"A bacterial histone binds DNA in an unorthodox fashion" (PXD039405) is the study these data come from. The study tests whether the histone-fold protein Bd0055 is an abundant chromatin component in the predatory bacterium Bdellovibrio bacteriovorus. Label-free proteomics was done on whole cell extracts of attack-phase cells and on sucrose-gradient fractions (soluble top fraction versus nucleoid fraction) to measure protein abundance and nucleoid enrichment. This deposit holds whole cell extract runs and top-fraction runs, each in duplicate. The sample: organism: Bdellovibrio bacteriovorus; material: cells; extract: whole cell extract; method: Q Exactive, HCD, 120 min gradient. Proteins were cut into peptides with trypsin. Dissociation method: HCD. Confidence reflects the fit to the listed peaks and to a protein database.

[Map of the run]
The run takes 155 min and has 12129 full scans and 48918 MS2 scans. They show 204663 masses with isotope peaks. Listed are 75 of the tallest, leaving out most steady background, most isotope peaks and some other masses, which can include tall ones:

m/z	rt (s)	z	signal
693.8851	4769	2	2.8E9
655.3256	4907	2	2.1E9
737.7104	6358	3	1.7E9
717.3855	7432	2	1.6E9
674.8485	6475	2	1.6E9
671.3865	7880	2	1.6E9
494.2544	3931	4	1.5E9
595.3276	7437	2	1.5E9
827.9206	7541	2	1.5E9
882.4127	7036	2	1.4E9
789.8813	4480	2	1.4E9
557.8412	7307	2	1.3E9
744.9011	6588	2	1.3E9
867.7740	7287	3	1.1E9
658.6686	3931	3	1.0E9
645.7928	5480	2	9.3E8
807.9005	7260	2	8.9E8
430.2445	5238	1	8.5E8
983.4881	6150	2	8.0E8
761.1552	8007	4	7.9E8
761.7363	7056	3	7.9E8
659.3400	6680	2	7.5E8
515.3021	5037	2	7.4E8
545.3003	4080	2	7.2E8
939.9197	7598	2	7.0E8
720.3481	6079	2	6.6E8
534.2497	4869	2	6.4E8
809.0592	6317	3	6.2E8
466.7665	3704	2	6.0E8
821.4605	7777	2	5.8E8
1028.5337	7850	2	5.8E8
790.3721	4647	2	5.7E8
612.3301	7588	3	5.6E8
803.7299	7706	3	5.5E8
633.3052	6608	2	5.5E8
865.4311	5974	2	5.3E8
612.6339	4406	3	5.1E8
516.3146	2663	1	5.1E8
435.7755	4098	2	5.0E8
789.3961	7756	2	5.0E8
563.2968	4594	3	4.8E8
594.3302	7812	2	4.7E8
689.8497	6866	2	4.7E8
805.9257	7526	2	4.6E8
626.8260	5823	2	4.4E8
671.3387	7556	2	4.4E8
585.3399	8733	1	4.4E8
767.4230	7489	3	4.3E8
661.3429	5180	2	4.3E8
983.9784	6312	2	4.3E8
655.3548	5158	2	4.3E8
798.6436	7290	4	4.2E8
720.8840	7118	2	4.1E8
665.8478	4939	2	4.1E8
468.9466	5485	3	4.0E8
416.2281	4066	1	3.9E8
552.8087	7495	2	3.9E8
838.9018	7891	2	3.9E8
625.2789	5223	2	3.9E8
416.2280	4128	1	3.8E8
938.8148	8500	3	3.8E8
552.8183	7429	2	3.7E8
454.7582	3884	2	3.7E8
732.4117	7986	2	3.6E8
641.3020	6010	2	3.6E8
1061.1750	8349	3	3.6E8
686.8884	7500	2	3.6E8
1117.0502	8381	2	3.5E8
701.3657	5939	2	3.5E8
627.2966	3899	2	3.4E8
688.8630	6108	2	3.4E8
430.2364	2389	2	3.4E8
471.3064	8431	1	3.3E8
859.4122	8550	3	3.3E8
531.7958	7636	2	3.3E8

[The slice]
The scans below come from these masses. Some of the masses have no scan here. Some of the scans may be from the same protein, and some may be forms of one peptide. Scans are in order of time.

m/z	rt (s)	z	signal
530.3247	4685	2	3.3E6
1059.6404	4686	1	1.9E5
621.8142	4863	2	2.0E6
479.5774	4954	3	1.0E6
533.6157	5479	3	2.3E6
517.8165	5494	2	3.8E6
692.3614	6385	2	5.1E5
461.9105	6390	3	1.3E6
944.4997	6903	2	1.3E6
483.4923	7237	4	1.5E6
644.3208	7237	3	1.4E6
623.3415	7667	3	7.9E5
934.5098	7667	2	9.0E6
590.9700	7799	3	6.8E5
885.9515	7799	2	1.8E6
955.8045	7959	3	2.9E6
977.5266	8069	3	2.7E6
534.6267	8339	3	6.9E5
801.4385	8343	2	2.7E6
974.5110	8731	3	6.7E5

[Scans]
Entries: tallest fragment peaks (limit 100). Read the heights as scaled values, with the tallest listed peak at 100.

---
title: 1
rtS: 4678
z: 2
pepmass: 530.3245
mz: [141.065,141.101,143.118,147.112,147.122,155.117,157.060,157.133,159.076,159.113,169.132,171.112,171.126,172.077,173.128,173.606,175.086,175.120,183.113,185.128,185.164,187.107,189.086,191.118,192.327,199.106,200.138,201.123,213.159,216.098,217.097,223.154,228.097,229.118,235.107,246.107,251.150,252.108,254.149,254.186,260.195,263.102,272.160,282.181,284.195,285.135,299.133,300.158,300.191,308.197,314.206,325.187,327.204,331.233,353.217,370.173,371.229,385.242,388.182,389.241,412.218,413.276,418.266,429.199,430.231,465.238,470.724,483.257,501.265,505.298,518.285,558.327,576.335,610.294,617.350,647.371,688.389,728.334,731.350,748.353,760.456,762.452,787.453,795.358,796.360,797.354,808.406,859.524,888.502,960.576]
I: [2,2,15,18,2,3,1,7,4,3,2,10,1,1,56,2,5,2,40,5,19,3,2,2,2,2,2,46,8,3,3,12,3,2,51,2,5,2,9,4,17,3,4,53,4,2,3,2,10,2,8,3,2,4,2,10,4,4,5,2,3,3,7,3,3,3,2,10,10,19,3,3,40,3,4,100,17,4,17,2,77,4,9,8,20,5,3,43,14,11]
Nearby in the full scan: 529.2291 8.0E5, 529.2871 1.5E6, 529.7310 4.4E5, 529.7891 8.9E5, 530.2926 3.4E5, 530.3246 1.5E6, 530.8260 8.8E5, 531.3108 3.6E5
Peptide: VTVLAASSALK [0.99]
What each peak is:
m/z 647.371: y(7)
m/z 760.456: y(8)
m/z 173.128: a(2)
m/z 282.181: b(3)-H2O
m/z 201.123: b(2)
m/z 859.524: y(9)
m/z 183.113: b(2)-H2O
m/z 576.335: y(6)
m/z 185.164: internal VL-CO
m/z 505.298: y(5)
m/z 147.112: y(1)
m/z 260.195: y(2)
m/z 960.576: y(10)
m/z 300.191: b(3)
m/z 254.149: internal SAL-H2O
m/z 314.206: y(3)-NH3
m/z 213.159: internal VL
m/z 157.133: internal LA-CO
m/z 418.266: y(4)
m/z 185.128: internal LA
m/z 331.233: y(3)
m/z 159.076: internal AS
m/z 272.160: internal SAL
m/z 385.242: internal TVLA
m/z 284.195: internal VLA
m/z 413.276: b(4)
m/z 558.327: y(6)-H2O
m/z 228.097: internal ASS-H2O
m/z 246.107: internal ASS
m/z 141.065: internal AS-H2O

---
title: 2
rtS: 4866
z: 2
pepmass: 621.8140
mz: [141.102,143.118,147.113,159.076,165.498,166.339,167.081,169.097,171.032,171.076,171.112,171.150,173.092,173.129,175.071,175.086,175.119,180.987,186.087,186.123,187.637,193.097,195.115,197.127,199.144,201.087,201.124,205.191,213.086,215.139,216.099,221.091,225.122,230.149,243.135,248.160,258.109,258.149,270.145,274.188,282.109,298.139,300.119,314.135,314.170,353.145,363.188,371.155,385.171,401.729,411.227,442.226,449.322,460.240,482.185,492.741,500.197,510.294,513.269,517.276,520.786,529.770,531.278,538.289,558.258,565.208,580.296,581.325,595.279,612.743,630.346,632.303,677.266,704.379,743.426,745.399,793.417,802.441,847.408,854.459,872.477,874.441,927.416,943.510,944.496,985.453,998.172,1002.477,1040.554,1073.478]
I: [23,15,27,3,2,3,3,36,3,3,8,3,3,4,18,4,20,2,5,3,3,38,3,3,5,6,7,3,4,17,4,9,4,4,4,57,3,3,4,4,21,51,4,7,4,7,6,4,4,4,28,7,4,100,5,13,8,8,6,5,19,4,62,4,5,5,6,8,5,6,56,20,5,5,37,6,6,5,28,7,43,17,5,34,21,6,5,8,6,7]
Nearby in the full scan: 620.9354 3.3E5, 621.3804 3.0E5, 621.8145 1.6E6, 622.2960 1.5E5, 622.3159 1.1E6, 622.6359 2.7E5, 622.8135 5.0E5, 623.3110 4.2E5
Peptide: DSPAELVAPDTK [0.99]
What each peak is:
m/z 460.240: y(4)
m/z 531.278: y(5)
m/z 248.160: y(2)
m/z 630.346: y(6)
m/z 298.139: internal PAE
m/z 872.477: y(8)
m/z 743.426: y(7)
m/z 169.097: internal PA
m/z 943.510: y(9)
m/z 411.227: internal PAEL
m/z 147.113: y(1)
m/z 141.102: internal PA-CO
m/z 282.109: b(3)-H2O
m/z 520.786: y(10)^2
m/z 175.071: a(2)
m/z 215.139: internal EL-CO
m/z 143.118: internal VA-CO
m/z 171.112: internal VA
m/z 510.294: internal PAELV
m/z 500.197: b(5)
m/z 442.226: y(4)-H2O
m/z 314.135: internal PDT
m/z 353.145: b(4)-H2O
m/z 854.459: y(8)-H2O
m/z 513.269: y(5)-H2O
m/z 1040.554: y(10)
m/z 363.188: y(3)
m/z 201.087: internal AE
m/z 595.279: b(6)-H2O
m/z 482.185: b(5)-H2O
m/z 385.171: internal SPAE
m/z 243.135: internal EL
m/z 225.122: internal EL-H2O
m/z 314.170: internal AEL
m/z 230.149: y(2)-H2O
m/z 213.086: internal PD
m/z 371.155: b(4)
m/z 300.119: b(3)
m/z 173.092: internal AE-CO

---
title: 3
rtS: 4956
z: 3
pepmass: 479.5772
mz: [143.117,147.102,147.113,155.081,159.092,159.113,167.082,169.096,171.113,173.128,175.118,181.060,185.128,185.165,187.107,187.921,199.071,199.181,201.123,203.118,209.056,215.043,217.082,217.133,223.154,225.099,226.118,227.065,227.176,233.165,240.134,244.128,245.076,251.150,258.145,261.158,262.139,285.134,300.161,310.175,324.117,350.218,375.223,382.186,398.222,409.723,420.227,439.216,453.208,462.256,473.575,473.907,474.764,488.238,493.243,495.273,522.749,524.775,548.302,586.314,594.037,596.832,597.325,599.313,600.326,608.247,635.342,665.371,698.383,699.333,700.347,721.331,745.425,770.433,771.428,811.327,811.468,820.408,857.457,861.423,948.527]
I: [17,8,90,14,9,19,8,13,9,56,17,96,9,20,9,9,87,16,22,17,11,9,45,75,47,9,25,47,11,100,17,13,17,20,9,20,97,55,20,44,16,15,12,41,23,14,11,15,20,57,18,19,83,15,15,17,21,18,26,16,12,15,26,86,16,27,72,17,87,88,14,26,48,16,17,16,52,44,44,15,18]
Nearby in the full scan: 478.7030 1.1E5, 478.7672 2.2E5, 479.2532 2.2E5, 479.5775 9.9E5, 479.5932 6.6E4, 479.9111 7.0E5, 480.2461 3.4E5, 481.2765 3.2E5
Peptide: EDPFHIVHSIDK [0.70]; else EDPFHLVHSIDK [0.25]
What each peak is (best match):
m/z 262.139: y(2)
m/z 147.113: y(1)
m/z 698.383: y(6)
m/z 599.313: y(5)
m/z 474.764: y(8)^2
m/z 462.256: y(4)
m/z 811.468: y(7)
m/z 227.065: b(2)-H2O
m/z 217.082: a(2)
m/z 820.408: b(7)-H2O
m/z 382.186: internal PFH
m/z 608.247: b(5)-H2O
m/z 721.331: b(6)-H2O
m/z 548.302: y(9)^2
m/z 398.222: y(10)^3
m/z 522.749: b(9)-H2O^2
m/z 453.208: internal HSID
m/z 300.161: y(5)^2
m/z 473.907: precursor-NH3^3
m/z 948.527: y(8)
m/z 473.575: precursor-H2O^3
m/z 245.076: b(2)
m/z 495.273: internal PFHI
m/z 324.117: b(3)-H2O
m/z 596.832: y(10)^2
m/z 350.218: internal HIV
m/z 488.238: b(8)^2
m/z 244.128: y(2)-H2O
m/z 375.223: y(3)

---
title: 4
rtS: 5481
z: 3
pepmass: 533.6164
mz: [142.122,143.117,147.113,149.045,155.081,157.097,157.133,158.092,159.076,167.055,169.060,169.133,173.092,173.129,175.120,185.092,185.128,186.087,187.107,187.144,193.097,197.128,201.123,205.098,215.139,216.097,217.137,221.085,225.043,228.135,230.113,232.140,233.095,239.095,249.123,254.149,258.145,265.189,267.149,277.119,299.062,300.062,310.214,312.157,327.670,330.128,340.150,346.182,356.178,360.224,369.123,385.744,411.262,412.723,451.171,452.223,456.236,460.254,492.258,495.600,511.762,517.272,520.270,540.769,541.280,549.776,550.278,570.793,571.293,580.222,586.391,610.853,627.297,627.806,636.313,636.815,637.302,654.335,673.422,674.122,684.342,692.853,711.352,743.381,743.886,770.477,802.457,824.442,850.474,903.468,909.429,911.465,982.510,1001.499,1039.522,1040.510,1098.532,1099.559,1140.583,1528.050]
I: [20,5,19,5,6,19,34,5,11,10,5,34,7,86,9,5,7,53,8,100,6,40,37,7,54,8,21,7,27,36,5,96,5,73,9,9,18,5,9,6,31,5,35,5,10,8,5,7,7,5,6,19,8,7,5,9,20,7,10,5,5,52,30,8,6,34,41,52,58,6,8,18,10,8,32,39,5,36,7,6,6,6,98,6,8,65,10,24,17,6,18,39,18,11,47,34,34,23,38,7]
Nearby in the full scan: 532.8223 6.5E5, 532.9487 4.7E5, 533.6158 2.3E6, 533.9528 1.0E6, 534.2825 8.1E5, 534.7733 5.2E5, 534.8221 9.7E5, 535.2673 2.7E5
Peptide: ITLMTGASLGHGIDGR [0.99]
What each peak is:
m/z 187.144: a(2)
m/z 711.352: y(7)
m/z 232.140: y(2)
m/z 173.129: internal SL-CO
m/z 571.293: y(12)^2 M+1
m/z 215.139: b(2)
m/z 517.272: y(5)
m/z 570.793: y(12)^2
m/z 1039.522: y(11)
m/z 197.128: b(2)-H2O
m/z 911.465: y(9)
m/z 636.815: y(13)^2 M+1
m/z 1140.583: y(12)
m/z 201.123: internal SL
m/z 654.335: y(6)
m/z 310.214: b(3)-H2O
m/z 636.313: y(13)^2
m/z 520.270: y(11)^2
m/z 824.442: y(8)
m/z 456.236: y(9)^2
m/z 258.145: internal SLG
m/z 982.510: y(10)
m/z 159.076: internal TG
m/z 327.670: y(6)^2
m/z 627.297: y(13)-H2O^2
m/z 175.120: y(1)
m/z 743.886: y(15)^2 M+1
m/z 216.097: internal GAS
m/z 627.806: y(13)-NH3^2
m/z 412.723: y(8)^2
m/z 460.254: y(4)
m/z 356.178: y(7)^2
m/z 346.182: internal TLM
m/z 692.853: y(14)^2
m/z 743.381: y(15)^2
m/z 684.342: b(14)^2
m/z 511.762: y(11)-NH3^2
m/z 637.302: y(6)-NH3
m/z 158.092: y(1)-NH3
m/z 233.095: internal MT
m/z 230.113: internal TGA

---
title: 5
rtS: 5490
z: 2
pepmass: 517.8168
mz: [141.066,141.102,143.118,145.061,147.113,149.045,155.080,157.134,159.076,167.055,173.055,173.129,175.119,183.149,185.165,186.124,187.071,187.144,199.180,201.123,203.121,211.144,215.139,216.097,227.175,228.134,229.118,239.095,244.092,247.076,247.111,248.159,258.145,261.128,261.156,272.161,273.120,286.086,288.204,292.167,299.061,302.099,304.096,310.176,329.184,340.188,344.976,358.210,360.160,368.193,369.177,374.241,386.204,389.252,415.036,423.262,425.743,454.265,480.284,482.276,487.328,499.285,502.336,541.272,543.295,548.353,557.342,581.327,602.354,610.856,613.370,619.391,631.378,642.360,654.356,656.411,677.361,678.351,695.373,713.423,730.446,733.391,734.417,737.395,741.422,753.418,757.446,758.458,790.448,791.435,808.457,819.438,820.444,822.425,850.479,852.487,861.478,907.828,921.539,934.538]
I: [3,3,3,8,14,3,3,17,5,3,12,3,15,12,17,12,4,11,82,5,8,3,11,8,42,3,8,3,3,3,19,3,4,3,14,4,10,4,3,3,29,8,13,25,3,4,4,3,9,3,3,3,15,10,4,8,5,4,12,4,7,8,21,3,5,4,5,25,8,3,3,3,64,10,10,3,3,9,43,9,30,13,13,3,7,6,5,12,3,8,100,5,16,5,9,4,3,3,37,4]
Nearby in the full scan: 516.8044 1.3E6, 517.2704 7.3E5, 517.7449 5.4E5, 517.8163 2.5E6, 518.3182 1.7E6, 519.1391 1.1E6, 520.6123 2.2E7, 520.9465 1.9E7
Peptide: ILLNTGLYK [0.70]; else ILINTGLYK [0.25]
What each peak is (best match):
m/z 808.457: y(7)
m/z 199.180: a(2)
m/z 695.373: y(6)
m/z 227.175: b(2)
m/z 921.539: y(8)
m/z 310.176: y(2)
m/z 581.327: y(5)
m/z 386.204: internal LNTG
m/z 147.113: y(1)
m/z 480.284: y(4)
m/z 273.120: internal NTG
m/z 678.351: y(6)-NH3
m/z 423.262: y(3)
m/z 791.435: y(7)-NH3
m/z 272.161: internal TGL
m/z 329.184: internal LNT
m/z 790.448: y(7)-H2O
m/z 292.167: y(2)-H2O
m/z 677.361: y(6)-H2O

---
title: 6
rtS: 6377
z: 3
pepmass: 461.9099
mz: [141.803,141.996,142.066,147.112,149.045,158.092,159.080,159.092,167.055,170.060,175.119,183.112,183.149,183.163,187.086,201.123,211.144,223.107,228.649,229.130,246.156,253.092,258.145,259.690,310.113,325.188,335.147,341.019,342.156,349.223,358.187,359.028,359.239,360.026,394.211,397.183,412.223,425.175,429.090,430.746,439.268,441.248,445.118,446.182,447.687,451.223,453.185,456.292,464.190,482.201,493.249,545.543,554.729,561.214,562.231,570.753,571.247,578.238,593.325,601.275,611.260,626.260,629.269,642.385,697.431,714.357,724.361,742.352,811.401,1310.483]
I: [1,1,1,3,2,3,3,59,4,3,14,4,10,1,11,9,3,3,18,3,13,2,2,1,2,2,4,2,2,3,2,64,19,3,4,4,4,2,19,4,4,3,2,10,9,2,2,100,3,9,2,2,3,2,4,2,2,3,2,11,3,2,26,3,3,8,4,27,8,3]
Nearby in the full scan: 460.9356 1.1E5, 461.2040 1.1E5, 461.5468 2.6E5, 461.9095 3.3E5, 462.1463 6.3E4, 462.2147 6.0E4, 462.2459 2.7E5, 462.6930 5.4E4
Peptide: ATDHGFLWPIAR [0.99]
What each peak is:
m/z 456.292: y(4)
m/z 159.092: immonium W
m/z 742.352: b(7)
m/z 629.269: b(6)
m/z 359.239: y(3)
m/z 228.649: y(4)^2
m/z 175.119: y(1)
m/z 246.156: y(2)
m/z 601.275: a(6)
m/z 183.149: internal PI-CO
m/z 482.201: b(5)
m/z 714.357: a(7)
m/z 439.268: y(4)-NH3
m/z 397.183: a(4)
m/z 611.260: b(6)-H2O
m/z 229.130: y(2)-NH3
m/z 158.092: y(1)-NH3
m/z 211.144: internal PI
m/z 464.190: b(5)-H2O
m/z 425.175: b(4)
m/z 342.156: internal HGF
m/z 310.113: internal DHG
m/z 253.092: internal DH

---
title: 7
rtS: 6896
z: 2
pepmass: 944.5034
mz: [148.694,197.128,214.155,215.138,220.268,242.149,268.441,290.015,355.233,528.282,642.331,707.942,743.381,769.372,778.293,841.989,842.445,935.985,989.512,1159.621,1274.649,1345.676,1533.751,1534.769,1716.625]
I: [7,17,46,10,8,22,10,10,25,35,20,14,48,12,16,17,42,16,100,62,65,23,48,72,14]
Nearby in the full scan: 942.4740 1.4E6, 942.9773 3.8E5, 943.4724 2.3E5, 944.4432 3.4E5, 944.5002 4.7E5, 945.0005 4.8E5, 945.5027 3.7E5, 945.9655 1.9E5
Peptide: QLLSTADGIFVTNPQQR [0.99]
What each peak is:
m/z 989.512: y(8)
m/z 1274.649: y(11)
m/z 1159.621: y(10)
m/z 1533.751: y(14)
m/z 743.381: y(6)
m/z 214.155: a(2)
m/z 842.445: y(7)
m/z 528.282: y(4)
m/z 355.233: b(3)
m/z 1345.676: y(12)
m/z 242.149: b(2)
m/z 642.331: y(5)
m/z 935.985: precursor-NH3^2
m/z 769.372: b(8)-NH3

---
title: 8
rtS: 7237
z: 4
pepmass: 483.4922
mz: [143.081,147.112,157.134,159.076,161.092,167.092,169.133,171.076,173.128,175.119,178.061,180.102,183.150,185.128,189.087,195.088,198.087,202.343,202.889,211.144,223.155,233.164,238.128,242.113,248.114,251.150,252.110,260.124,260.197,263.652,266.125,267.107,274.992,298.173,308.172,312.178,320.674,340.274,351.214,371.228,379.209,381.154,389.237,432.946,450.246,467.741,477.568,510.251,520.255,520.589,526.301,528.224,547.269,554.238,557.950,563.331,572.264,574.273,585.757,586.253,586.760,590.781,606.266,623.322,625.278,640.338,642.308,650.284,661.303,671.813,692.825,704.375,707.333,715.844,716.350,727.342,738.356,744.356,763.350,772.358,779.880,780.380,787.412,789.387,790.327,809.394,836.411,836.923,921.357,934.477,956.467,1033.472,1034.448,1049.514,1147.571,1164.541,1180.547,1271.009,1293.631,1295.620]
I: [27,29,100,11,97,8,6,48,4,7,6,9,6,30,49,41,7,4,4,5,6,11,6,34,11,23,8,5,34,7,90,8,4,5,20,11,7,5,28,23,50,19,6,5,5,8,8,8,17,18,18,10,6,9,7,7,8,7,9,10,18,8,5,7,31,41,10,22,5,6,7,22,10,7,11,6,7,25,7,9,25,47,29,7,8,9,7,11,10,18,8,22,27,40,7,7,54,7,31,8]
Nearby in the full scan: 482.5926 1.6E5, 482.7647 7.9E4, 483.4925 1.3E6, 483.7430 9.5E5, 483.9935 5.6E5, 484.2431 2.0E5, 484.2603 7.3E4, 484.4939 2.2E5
Peptide: TSAIAGHLMDFFNHEIK [0.99]
What each peak is:
m/z 157.134: internal AI-CO
m/z 161.092: a(2)
m/z 266.125: internal AGH
m/z 1180.547: y(9)
m/z 379.209: internal IAGH
m/z 189.087: b(2)
m/z 171.076: b(2)-H2O
m/z 780.380: y(13)^2 M+1
m/z 640.338: y(5)
m/z 195.088: internal GH
m/z 1049.514: y(8)
m/z 260.197: y(2)
m/z 242.113: b(3)-H2O
m/z 1293.631: y(10)
m/z 185.128: internal AI
m/z 147.112: y(1)
m/z 787.412: y(6)
m/z 779.880: y(13)^2
m/z 744.356: y(12)^2
m/z 371.228: y(3)-H2O
m/z 251.150: internal HL
m/z 308.172: internal GHL
m/z 381.154: internal NHE
m/z 520.589: y(13)^3 M+1
m/z 526.301: y(4)
m/z 934.477: y(7)
m/z 520.255: y(13)^3
m/z 716.350: y(11)^2 M+1
m/z 159.076: internal SA
m/z 528.224: internal FNHE
m/z 707.333: y(11)-NH3^2
m/z 267.107: internal HE
m/z 167.092: internal GH-CO
m/z 252.110: internal NH
m/z 467.741: y(7)^2
m/z 477.568: y(11)^3
m/z 590.781: y(9)^2
m/z 320.674: y(5)^2
m/z 836.411: y(14)^2
m/z 623.322: y(5)-NH3
m/z 263.652: y(4)^2
m/z 715.844: y(11)^2
m/z 557.950: y(14)^3
m/z 763.350: b(14)-NH3^2
m/z 389.237: y(3)
m/z 223.155: internal HL-CO
m/z 260.124: b(3)

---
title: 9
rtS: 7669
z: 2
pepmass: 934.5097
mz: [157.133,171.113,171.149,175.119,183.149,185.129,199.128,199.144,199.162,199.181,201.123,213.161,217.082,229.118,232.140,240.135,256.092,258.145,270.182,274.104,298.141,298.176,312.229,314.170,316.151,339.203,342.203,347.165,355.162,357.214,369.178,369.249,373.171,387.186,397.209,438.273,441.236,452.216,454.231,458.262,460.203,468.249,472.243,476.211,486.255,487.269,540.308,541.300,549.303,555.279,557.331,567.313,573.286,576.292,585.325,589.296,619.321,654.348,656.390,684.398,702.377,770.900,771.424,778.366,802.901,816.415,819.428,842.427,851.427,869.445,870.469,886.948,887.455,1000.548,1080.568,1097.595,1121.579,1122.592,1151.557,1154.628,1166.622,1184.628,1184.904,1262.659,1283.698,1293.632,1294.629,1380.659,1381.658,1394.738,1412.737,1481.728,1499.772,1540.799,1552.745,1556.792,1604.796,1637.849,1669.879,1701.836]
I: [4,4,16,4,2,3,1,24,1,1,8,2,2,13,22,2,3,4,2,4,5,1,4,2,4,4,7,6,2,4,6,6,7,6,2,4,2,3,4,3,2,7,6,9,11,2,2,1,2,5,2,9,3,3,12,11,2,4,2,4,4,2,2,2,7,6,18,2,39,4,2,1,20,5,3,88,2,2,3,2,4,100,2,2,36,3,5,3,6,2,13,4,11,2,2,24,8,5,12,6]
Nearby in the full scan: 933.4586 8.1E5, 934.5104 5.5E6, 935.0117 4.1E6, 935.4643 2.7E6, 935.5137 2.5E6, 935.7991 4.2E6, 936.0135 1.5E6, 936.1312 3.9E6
Peptide: VVLGSEVSPIANIIEDGR [0.99]
What each peak is:
m/z 1184.628: y(11)
m/z 1097.595: y(10)
m/z 1283.698: y(12)
m/z 199.144: b(2)
m/z 1556.792: y(15)
m/z 232.140: y(2)
m/z 887.455: y(8)
m/z 171.149: a(2)
m/z 1412.737: y(13)
m/z 229.118: internal EV
m/z 585.325: b(6)
m/z 1669.879: y(16)
m/z 589.296: y(5)
m/z 1499.772: y(14)
m/z 567.313: b(6)-H2O
m/z 476.211: y(4)
m/z 201.123: internal EV-CO
m/z 373.171: internal GSEV
m/z 387.186: internal LGSE
m/z 347.165: y(3)
m/z 369.249: b(4)
m/z 816.415: y(7)
m/z 1000.548: y(9)
m/z 298.141: internal SEV-H2O
m/z 274.104: internal GSE
m/z 702.377: y(6)
m/z 357.214: internal VLGS
m/z 312.229: b(3)
m/z 175.119: y(1)
m/z 438.273: b(5)-H2O
m/z 157.133: internal IA-CO
m/z 869.445: y(8)-H2O
m/z 316.151: internal SEV
m/z 258.145: internal LGS
m/z 684.398: b(7)
m/z 171.113: internal LG
m/z 185.129: internal IA
m/z 256.092: internal GSE-H2O
m/z 1080.568: y(10)-NH3
m/z 240.135: internal LGS-H2O
m/z 771.424: b(8)
m/z 270.182: internal VLG
m/z 217.082: internal SE
m/z 549.303: y(10)^2
m/z 557.331: a(6)
m/z 213.161: internal VL
m/z 1394.738: y(13)-H2O
m/z 298.176: internal SPI

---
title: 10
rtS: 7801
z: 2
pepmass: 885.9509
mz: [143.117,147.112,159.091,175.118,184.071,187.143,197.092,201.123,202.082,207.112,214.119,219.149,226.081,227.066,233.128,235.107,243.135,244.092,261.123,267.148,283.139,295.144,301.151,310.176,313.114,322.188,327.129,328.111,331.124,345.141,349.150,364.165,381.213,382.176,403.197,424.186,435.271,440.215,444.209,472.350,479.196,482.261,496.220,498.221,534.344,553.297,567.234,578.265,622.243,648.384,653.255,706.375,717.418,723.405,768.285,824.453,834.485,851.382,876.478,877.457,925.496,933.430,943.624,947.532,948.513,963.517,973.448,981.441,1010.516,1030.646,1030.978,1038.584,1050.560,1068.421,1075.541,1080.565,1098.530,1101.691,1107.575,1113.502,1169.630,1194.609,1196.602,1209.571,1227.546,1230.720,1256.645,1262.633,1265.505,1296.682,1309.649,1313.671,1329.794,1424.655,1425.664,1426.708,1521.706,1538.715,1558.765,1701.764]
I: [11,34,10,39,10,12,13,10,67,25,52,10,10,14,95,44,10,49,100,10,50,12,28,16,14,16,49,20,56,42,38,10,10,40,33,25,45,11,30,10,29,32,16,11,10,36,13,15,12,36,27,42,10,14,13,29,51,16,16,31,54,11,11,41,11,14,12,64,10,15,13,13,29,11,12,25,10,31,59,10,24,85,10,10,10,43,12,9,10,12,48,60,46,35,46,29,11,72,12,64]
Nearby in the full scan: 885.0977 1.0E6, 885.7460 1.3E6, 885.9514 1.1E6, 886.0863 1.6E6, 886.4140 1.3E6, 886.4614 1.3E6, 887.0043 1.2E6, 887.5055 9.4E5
Peptide: QDTLGSMLTTAVATAYK [0.99]
What each peak is:
m/z 1313.671: y(13)
m/z 925.496: y(9)
m/z 327.129: b(3)-H2O
m/z 244.092: b(2)
m/z 345.141: b(3)
m/z 706.375: y(7)-NH3
m/z 553.297: y(5)
m/z 147.112: y(1)
m/z 482.261: y(4)
m/z 824.453: y(8)
m/z 1169.630: y(11)
m/z 328.111: b(3)-NH3
m/z 310.176: y(2)
m/z 227.066: b(2)-NH3
m/z 723.405: y(7)
m/z 1038.584: y(10)
m/z 1256.645: y(12)
m/z 440.215: b(4)-H2O
m/z 498.221: b(5)-NH3
m/z 381.213: y(3)
m/z 226.081: b(2)-H2O

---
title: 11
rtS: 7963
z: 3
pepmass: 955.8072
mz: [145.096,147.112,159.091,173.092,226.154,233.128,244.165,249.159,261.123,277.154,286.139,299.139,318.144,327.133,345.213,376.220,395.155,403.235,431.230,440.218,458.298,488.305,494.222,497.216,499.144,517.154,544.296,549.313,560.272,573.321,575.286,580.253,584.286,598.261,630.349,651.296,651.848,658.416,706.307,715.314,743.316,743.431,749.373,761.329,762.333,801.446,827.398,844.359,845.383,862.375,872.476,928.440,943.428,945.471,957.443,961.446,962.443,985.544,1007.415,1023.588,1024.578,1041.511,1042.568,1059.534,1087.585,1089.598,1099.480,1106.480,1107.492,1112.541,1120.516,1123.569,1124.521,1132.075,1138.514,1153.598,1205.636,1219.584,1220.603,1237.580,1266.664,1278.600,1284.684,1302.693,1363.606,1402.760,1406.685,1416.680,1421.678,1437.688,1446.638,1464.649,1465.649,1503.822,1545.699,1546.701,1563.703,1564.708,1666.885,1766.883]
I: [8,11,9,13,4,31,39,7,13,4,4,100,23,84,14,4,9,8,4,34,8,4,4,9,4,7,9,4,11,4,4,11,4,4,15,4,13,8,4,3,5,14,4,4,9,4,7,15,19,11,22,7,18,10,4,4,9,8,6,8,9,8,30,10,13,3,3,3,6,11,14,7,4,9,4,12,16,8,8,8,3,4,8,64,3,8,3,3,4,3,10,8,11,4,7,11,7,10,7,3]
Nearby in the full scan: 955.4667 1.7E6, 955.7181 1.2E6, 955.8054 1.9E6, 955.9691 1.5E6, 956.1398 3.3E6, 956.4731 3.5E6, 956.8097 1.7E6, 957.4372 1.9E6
Peptide: YYLYPDFHTYTVPYGIELGDLTPK [0.99]
What each peak is:
m/z 299.139: a(2)
m/z 327.133: b(2)
m/z 1302.693: y(12)
m/z 244.165: y(2)
m/z 440.218: b(3)
m/z 233.128: internal YP-CO
m/z 1042.568: y(10)
m/z 318.144: internal PYG
m/z 872.476: y(8)
m/z 1205.636: y(11)
m/z 630.349: y(6)
m/z 743.431: y(7)
m/z 345.213: y(3)
m/z 261.123: internal YP
m/z 651.848: y(12)^2
m/z 1465.649: b(11) M+1
m/z 560.272: internal PYGIE
m/z 1546.701: b(12)-H2O M+1
m/z 147.112: y(1)
m/z 1564.708: b(12) M+1
m/z 1446.638: b(11)-H2O
m/z 497.216: internal PDFH
m/z 1024.578: y(10)-H2O
m/z 1132.075: y(20)^2
m/z 962.443: b(7)
m/z 458.298: y(4)
m/z 1464.649: b(11)
m/z 985.544: y(9)
m/z 1284.684: y(12)-H2O
m/z 1545.699: b(12)-H2O
m/z 249.159: internal YL-CO
m/z 1563.703: b(12)
m/z 1123.569: y(20)-NH3^2
m/z 598.261: internal PDFHT
m/z 573.321: y(5)
m/z 277.154: internal YL
m/z 286.139: internal LGD
m/z 226.154: y(2)-H2O
m/z 761.329: internal PDFHTY
m/z 431.230: internal PYGI
m/z 1099.480: b(8)
m/z 1363.606: b(10)

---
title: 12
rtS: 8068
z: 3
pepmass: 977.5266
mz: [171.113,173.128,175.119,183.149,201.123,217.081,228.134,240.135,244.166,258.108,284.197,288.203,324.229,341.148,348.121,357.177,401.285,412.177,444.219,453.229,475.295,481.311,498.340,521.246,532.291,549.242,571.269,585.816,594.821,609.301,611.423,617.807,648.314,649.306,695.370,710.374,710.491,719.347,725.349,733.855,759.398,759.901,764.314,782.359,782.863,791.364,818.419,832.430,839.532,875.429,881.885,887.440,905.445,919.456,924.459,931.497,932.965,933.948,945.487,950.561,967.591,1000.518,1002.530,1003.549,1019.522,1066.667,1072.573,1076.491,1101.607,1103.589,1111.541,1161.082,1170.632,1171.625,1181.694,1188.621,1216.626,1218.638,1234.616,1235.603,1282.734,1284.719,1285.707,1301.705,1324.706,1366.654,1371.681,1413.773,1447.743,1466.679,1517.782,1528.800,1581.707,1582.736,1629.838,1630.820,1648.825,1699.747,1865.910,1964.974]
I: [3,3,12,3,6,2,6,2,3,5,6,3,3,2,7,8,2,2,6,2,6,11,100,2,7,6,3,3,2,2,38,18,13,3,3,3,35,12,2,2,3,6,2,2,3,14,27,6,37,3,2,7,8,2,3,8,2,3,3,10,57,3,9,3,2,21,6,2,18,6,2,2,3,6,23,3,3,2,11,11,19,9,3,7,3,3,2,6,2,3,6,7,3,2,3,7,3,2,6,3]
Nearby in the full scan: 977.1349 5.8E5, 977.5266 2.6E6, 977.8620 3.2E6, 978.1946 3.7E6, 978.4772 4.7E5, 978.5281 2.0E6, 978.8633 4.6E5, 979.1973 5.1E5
Peptide: LGIPENAHVAVSITDMTDVQEVIPLLR [0.99]
What each peak is:
m/z 498.340: y(4)
m/z 967.591: y(8)
m/z 611.423: y(5)
m/z 839.532: y(7)
m/z 710.491: y(6)
m/z 1181.694: y(10)
m/z 1066.667: y(9)
m/z 1282.734: y(11)
m/z 1101.607: b(11)
m/z 175.119: y(1)
m/z 481.311: y(4)-NH3
m/z 950.561: y(8)-NH3
m/z 1002.530: b(10)
m/z 931.497: b(9)
m/z 357.177: internal VQE
m/z 1630.820: b(16)-H2O
m/z 1528.800: y(13)
m/z 348.121: internal TDM
m/z 1301.705: b(13)
m/z 201.123: internal SI
m/z 1517.782: b(15)
m/z 1413.773: y(12)
m/z 832.430: b(8)
m/z 284.197: b(3)
m/z 1171.625: b(12)-NH3
m/z 759.901: b(15)^2 M+1
m/z 228.134: internal VQ
m/z 475.295: y(8)-H2O^2
m/z 549.242: internal PENAH
m/z 258.108: internal QE
m/z 759.398: b(15)^2
m/z 1629.838: y(14)
m/z 288.203: y(2)
m/z 171.113: b(2)
m/z 1188.621: b(12)
m/z 585.816: b(12)-H2O^2
m/z 324.229: internal IPL
m/z 695.370: b(7)
m/z 1170.632: b(12)-H2O
m/z 1648.825: b(16)
m/z 924.459: b(18)-NH3^2
m/z 173.128: internal SI-CO
m/z 875.429: b(17)^2
m/z 217.081: internal TD
m/z 594.821: b(12)^2
m/z 341.148: internal PEN
m/z 401.285: y(3)
m/z 932.965: b(18)^2

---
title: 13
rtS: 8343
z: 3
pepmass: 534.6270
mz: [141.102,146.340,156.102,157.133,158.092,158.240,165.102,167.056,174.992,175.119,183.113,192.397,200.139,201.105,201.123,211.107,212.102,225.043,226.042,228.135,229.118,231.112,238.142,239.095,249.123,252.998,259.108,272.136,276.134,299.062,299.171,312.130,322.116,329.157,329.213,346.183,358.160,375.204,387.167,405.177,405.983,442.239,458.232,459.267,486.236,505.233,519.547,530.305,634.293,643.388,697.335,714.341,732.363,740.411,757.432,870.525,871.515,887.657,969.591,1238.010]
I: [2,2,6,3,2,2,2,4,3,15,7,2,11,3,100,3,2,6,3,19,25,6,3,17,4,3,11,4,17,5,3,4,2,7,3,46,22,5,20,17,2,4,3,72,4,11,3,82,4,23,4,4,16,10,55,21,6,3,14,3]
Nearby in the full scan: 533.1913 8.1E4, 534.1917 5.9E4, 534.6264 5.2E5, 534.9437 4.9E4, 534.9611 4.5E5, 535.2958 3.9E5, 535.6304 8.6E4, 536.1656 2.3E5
Peptide: DIEFQVLNLALGNR [0.99]
What each peak is:
m/z 201.123: a(2)
m/z 530.305: y(5)
m/z 459.267: y(4)
m/z 757.432: y(7)
m/z 346.183: y(3)
m/z 229.118: b(2)
m/z 643.388: y(6)
m/z 358.160: b(3)
m/z 870.525: y(8)
m/z 387.167: internal EFQ-H2O
m/z 228.135: internal QV
m/z 276.134: internal FQ
m/z 405.177: internal EFQ
m/z 732.363: b(6)
m/z 175.119: y(1)
m/z 969.591: y(9)
m/z 200.139: internal QV-CO
m/z 505.233: b(4)
m/z 740.411: y(7)-NH3
m/z 329.157: y(3)-NH3
m/z 375.204: internal FQV
m/z 442.239: y(4)-NH3
m/z 714.341: b(6)-H2O
m/z 272.136: y(2)-NH3
m/z 299.171: internal NLA
m/z 211.107: b(2)-H2O
m/z 158.092: y(1)-NH3

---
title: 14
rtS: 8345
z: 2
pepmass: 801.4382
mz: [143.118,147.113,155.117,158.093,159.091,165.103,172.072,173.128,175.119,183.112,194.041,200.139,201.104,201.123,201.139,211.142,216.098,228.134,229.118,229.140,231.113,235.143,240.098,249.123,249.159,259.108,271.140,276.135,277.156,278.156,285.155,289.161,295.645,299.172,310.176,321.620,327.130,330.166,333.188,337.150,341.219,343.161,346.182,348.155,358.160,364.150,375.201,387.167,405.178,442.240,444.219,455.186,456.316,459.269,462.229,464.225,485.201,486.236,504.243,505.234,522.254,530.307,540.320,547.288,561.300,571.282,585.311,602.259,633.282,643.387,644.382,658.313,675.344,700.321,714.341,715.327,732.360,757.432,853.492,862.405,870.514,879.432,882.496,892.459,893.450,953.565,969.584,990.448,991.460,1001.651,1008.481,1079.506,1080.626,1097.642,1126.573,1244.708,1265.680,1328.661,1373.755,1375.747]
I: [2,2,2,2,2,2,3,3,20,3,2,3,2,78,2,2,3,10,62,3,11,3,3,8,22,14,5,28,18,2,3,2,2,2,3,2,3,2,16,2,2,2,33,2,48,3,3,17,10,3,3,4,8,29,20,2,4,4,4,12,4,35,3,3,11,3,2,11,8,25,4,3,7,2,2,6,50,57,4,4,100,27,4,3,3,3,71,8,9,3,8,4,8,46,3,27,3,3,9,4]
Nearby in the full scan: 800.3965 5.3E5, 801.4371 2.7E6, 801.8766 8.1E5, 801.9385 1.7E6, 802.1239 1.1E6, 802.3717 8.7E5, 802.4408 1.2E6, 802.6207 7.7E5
The same neutral mass as scan 13, at another charge and at about the same time. Recurring here: that scan's y(1), y(3), y(4), y(5), y(6), y(7), y(8) and y(9).
Peptide: DIEFQVLNLALGNR [0.99]
What each peak is:
m/z 870.514: y(8)
m/z 201.123: a(2)
m/z 969.584: y(9)
m/z 229.118: b(2)
m/z 757.432: y(7)
m/z 732.360: b(6)
m/z 358.160: b(3)
m/z 1097.642: y(10)
m/z 530.307: y(5)
m/z 346.182: y(3)
m/z 459.269: y(4)
m/z 276.135: internal FQ
m/z 1244.708: y(11)
m/z 643.387: y(6)
m/z 175.119: y(1)
m/z 387.167: internal EFQ-H2O
m/z 505.234: b(4)
m/z 405.178: internal EFQ
m/z 228.134: internal QV
m/z 1373.755: y(12)
m/z 1080.626: y(10)-NH3
m/z 633.282: b(5)
m/z 715.327: b(6)-NH3
m/z 853.492: y(8)-NH3
m/z 504.243: internal EFQV
m/z 172.072: internal GN
m/z 200.139: internal QV-CO
m/z 229.140: internal QV M+1
m/z 442.240: y(4)-NH3
m/z 375.201: internal FQV
m/z 1126.573: b(10)-NH3
m/z 285.155: internal LGN
m/z 158.093: y(1)-NH3
m/z 341.219: internal QVL
m/z 299.172: internal NLA
m/z 289.161: y(2)
m/z 714.341: b(6)-H2O
m/z 330.166: a(3)

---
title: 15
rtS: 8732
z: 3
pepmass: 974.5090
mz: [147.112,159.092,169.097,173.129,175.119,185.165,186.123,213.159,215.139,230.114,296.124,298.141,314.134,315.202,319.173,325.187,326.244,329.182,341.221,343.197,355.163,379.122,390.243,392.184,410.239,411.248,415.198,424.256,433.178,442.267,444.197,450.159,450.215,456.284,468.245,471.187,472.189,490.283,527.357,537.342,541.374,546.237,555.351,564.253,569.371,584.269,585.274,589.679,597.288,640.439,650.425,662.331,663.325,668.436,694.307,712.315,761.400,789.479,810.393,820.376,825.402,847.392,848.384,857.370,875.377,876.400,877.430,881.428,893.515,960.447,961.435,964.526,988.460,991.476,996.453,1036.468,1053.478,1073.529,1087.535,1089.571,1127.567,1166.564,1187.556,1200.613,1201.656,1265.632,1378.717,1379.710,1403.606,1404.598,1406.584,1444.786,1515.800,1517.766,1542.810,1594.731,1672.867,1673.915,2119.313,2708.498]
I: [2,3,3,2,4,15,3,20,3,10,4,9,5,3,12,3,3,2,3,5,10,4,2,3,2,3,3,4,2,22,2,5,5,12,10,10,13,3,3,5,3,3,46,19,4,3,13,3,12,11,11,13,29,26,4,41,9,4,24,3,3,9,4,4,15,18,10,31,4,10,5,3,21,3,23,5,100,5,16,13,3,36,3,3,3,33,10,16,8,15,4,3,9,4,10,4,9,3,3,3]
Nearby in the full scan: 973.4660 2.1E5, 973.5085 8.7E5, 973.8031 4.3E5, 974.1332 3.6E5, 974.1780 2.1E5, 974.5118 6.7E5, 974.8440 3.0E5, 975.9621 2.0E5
Peptide: VILTGAIPAGELEDYIVLGDAFVNMGSR isolated at M+1 [0.99]
What each peak is:
m/z 1053.478: y(10)
m/z 555.351: b(6)
m/z 1166.564: y(11)
m/z 1265.632: y(12)
m/z 881.428: y(8)
m/z 663.325: y(6)
m/z 668.436: b(7)
m/z 810.393: y(7)
m/z 996.453: y(9)
m/z 213.159: b(2)
m/z 564.253: y(5)
m/z 1379.710: y(13) M+1
m/z 185.165: a(2)
m/z 597.288: internal PAGELE
m/z 319.173: y(3)
m/z 640.439: a(7)
m/z 650.425: b(7)-H2O
m/z 1378.717: y(13)
m/z 230.114: internal TGA
m/z 1542.810: b(15)
m/z 355.163: internal PAGE
m/z 468.245: internal PAGEL
m/z 537.342: b(6)-H2O
m/z 343.197: internal LTGA
m/z 450.215: y(4)
m/z 175.119: y(1)
m/z 169.097: internal PA
m/z 527.357: a(6)
m/z 326.244: b(3)
m/z 215.139: internal LT
m/z 392.184: internal DYI

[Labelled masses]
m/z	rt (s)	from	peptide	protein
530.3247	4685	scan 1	VTVLAASSALK	capM1
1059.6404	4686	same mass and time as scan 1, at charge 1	VTVLAASSALK	capM1
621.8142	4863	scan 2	DSPAELVAPDTK	Acetyl-CoA hydrolase/transferase family protein (Q6MMK7)
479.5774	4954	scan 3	EDPFHIVHSIDK (I or L uncertain)	capM1
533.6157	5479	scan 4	ITLMTGASLGHGIDGR	Acetyl-CoA hydrolase/transferase family protein (Q6MMK7)
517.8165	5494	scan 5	ILLNTGLYK (I or L uncertain)	capM1
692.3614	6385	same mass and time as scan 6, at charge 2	ATDHGFLWPIAR	capM1
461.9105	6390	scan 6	ATDHGFLWPIAR	capM1
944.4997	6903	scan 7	QLLSTADGIFVTNPQQR	capM1
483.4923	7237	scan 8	TSAIAGHLMDFFNHEIK	Acetyl-CoA hydrolase/transferase family protein (Q6MMK7)
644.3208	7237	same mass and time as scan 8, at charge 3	TSAIAGHLMDFFNHEIK	Acetyl-CoA hydrolase/transferase family protein (Q6MMK7)
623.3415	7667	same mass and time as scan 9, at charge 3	VVLGSEVSPIANIIEDGR	capM1
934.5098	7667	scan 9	VVLGSEVSPIANIIEDGR	capM1
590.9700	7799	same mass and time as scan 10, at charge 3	QDTLGSMLTTAVATAYK	capM1
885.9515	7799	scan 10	QDTLGSMLTTAVATAYK	capM1
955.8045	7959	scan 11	YYLYPDFHTYTVPYGIELGDLTPK	capM1
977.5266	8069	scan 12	LGIPENAHVAVSITDMTDVQEVIPLLR	capM1
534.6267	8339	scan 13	DIEFQVLNLALGNR	capM1
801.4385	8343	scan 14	DIEFQVLNLALGNR	capM1
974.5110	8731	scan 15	VILTGAIPAGELEDYIVLGDAFVNMGSR isolated at M+1	capM1

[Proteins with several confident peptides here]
- Scans 1, 3, 5, 6, 7, 9, 10, 11, 12, 13, 14 and 15: 11 peptides of Putative glycosyltransferase (capM1, Q6MPX6). These scans cover residues 26-37, 46-56, 96-107, 143-159, 170-186, 192-215, 225-251, 276-317, 334-351 and 409-417 of its 419 residues.
- Scans 2, 4 and 8: 3 peptides of Acetyl-CoA hydrolase/transferase family protein (Bd1620, Q6MMK7). These scans cover residues 60-75 and 221-249 of its 495 residues.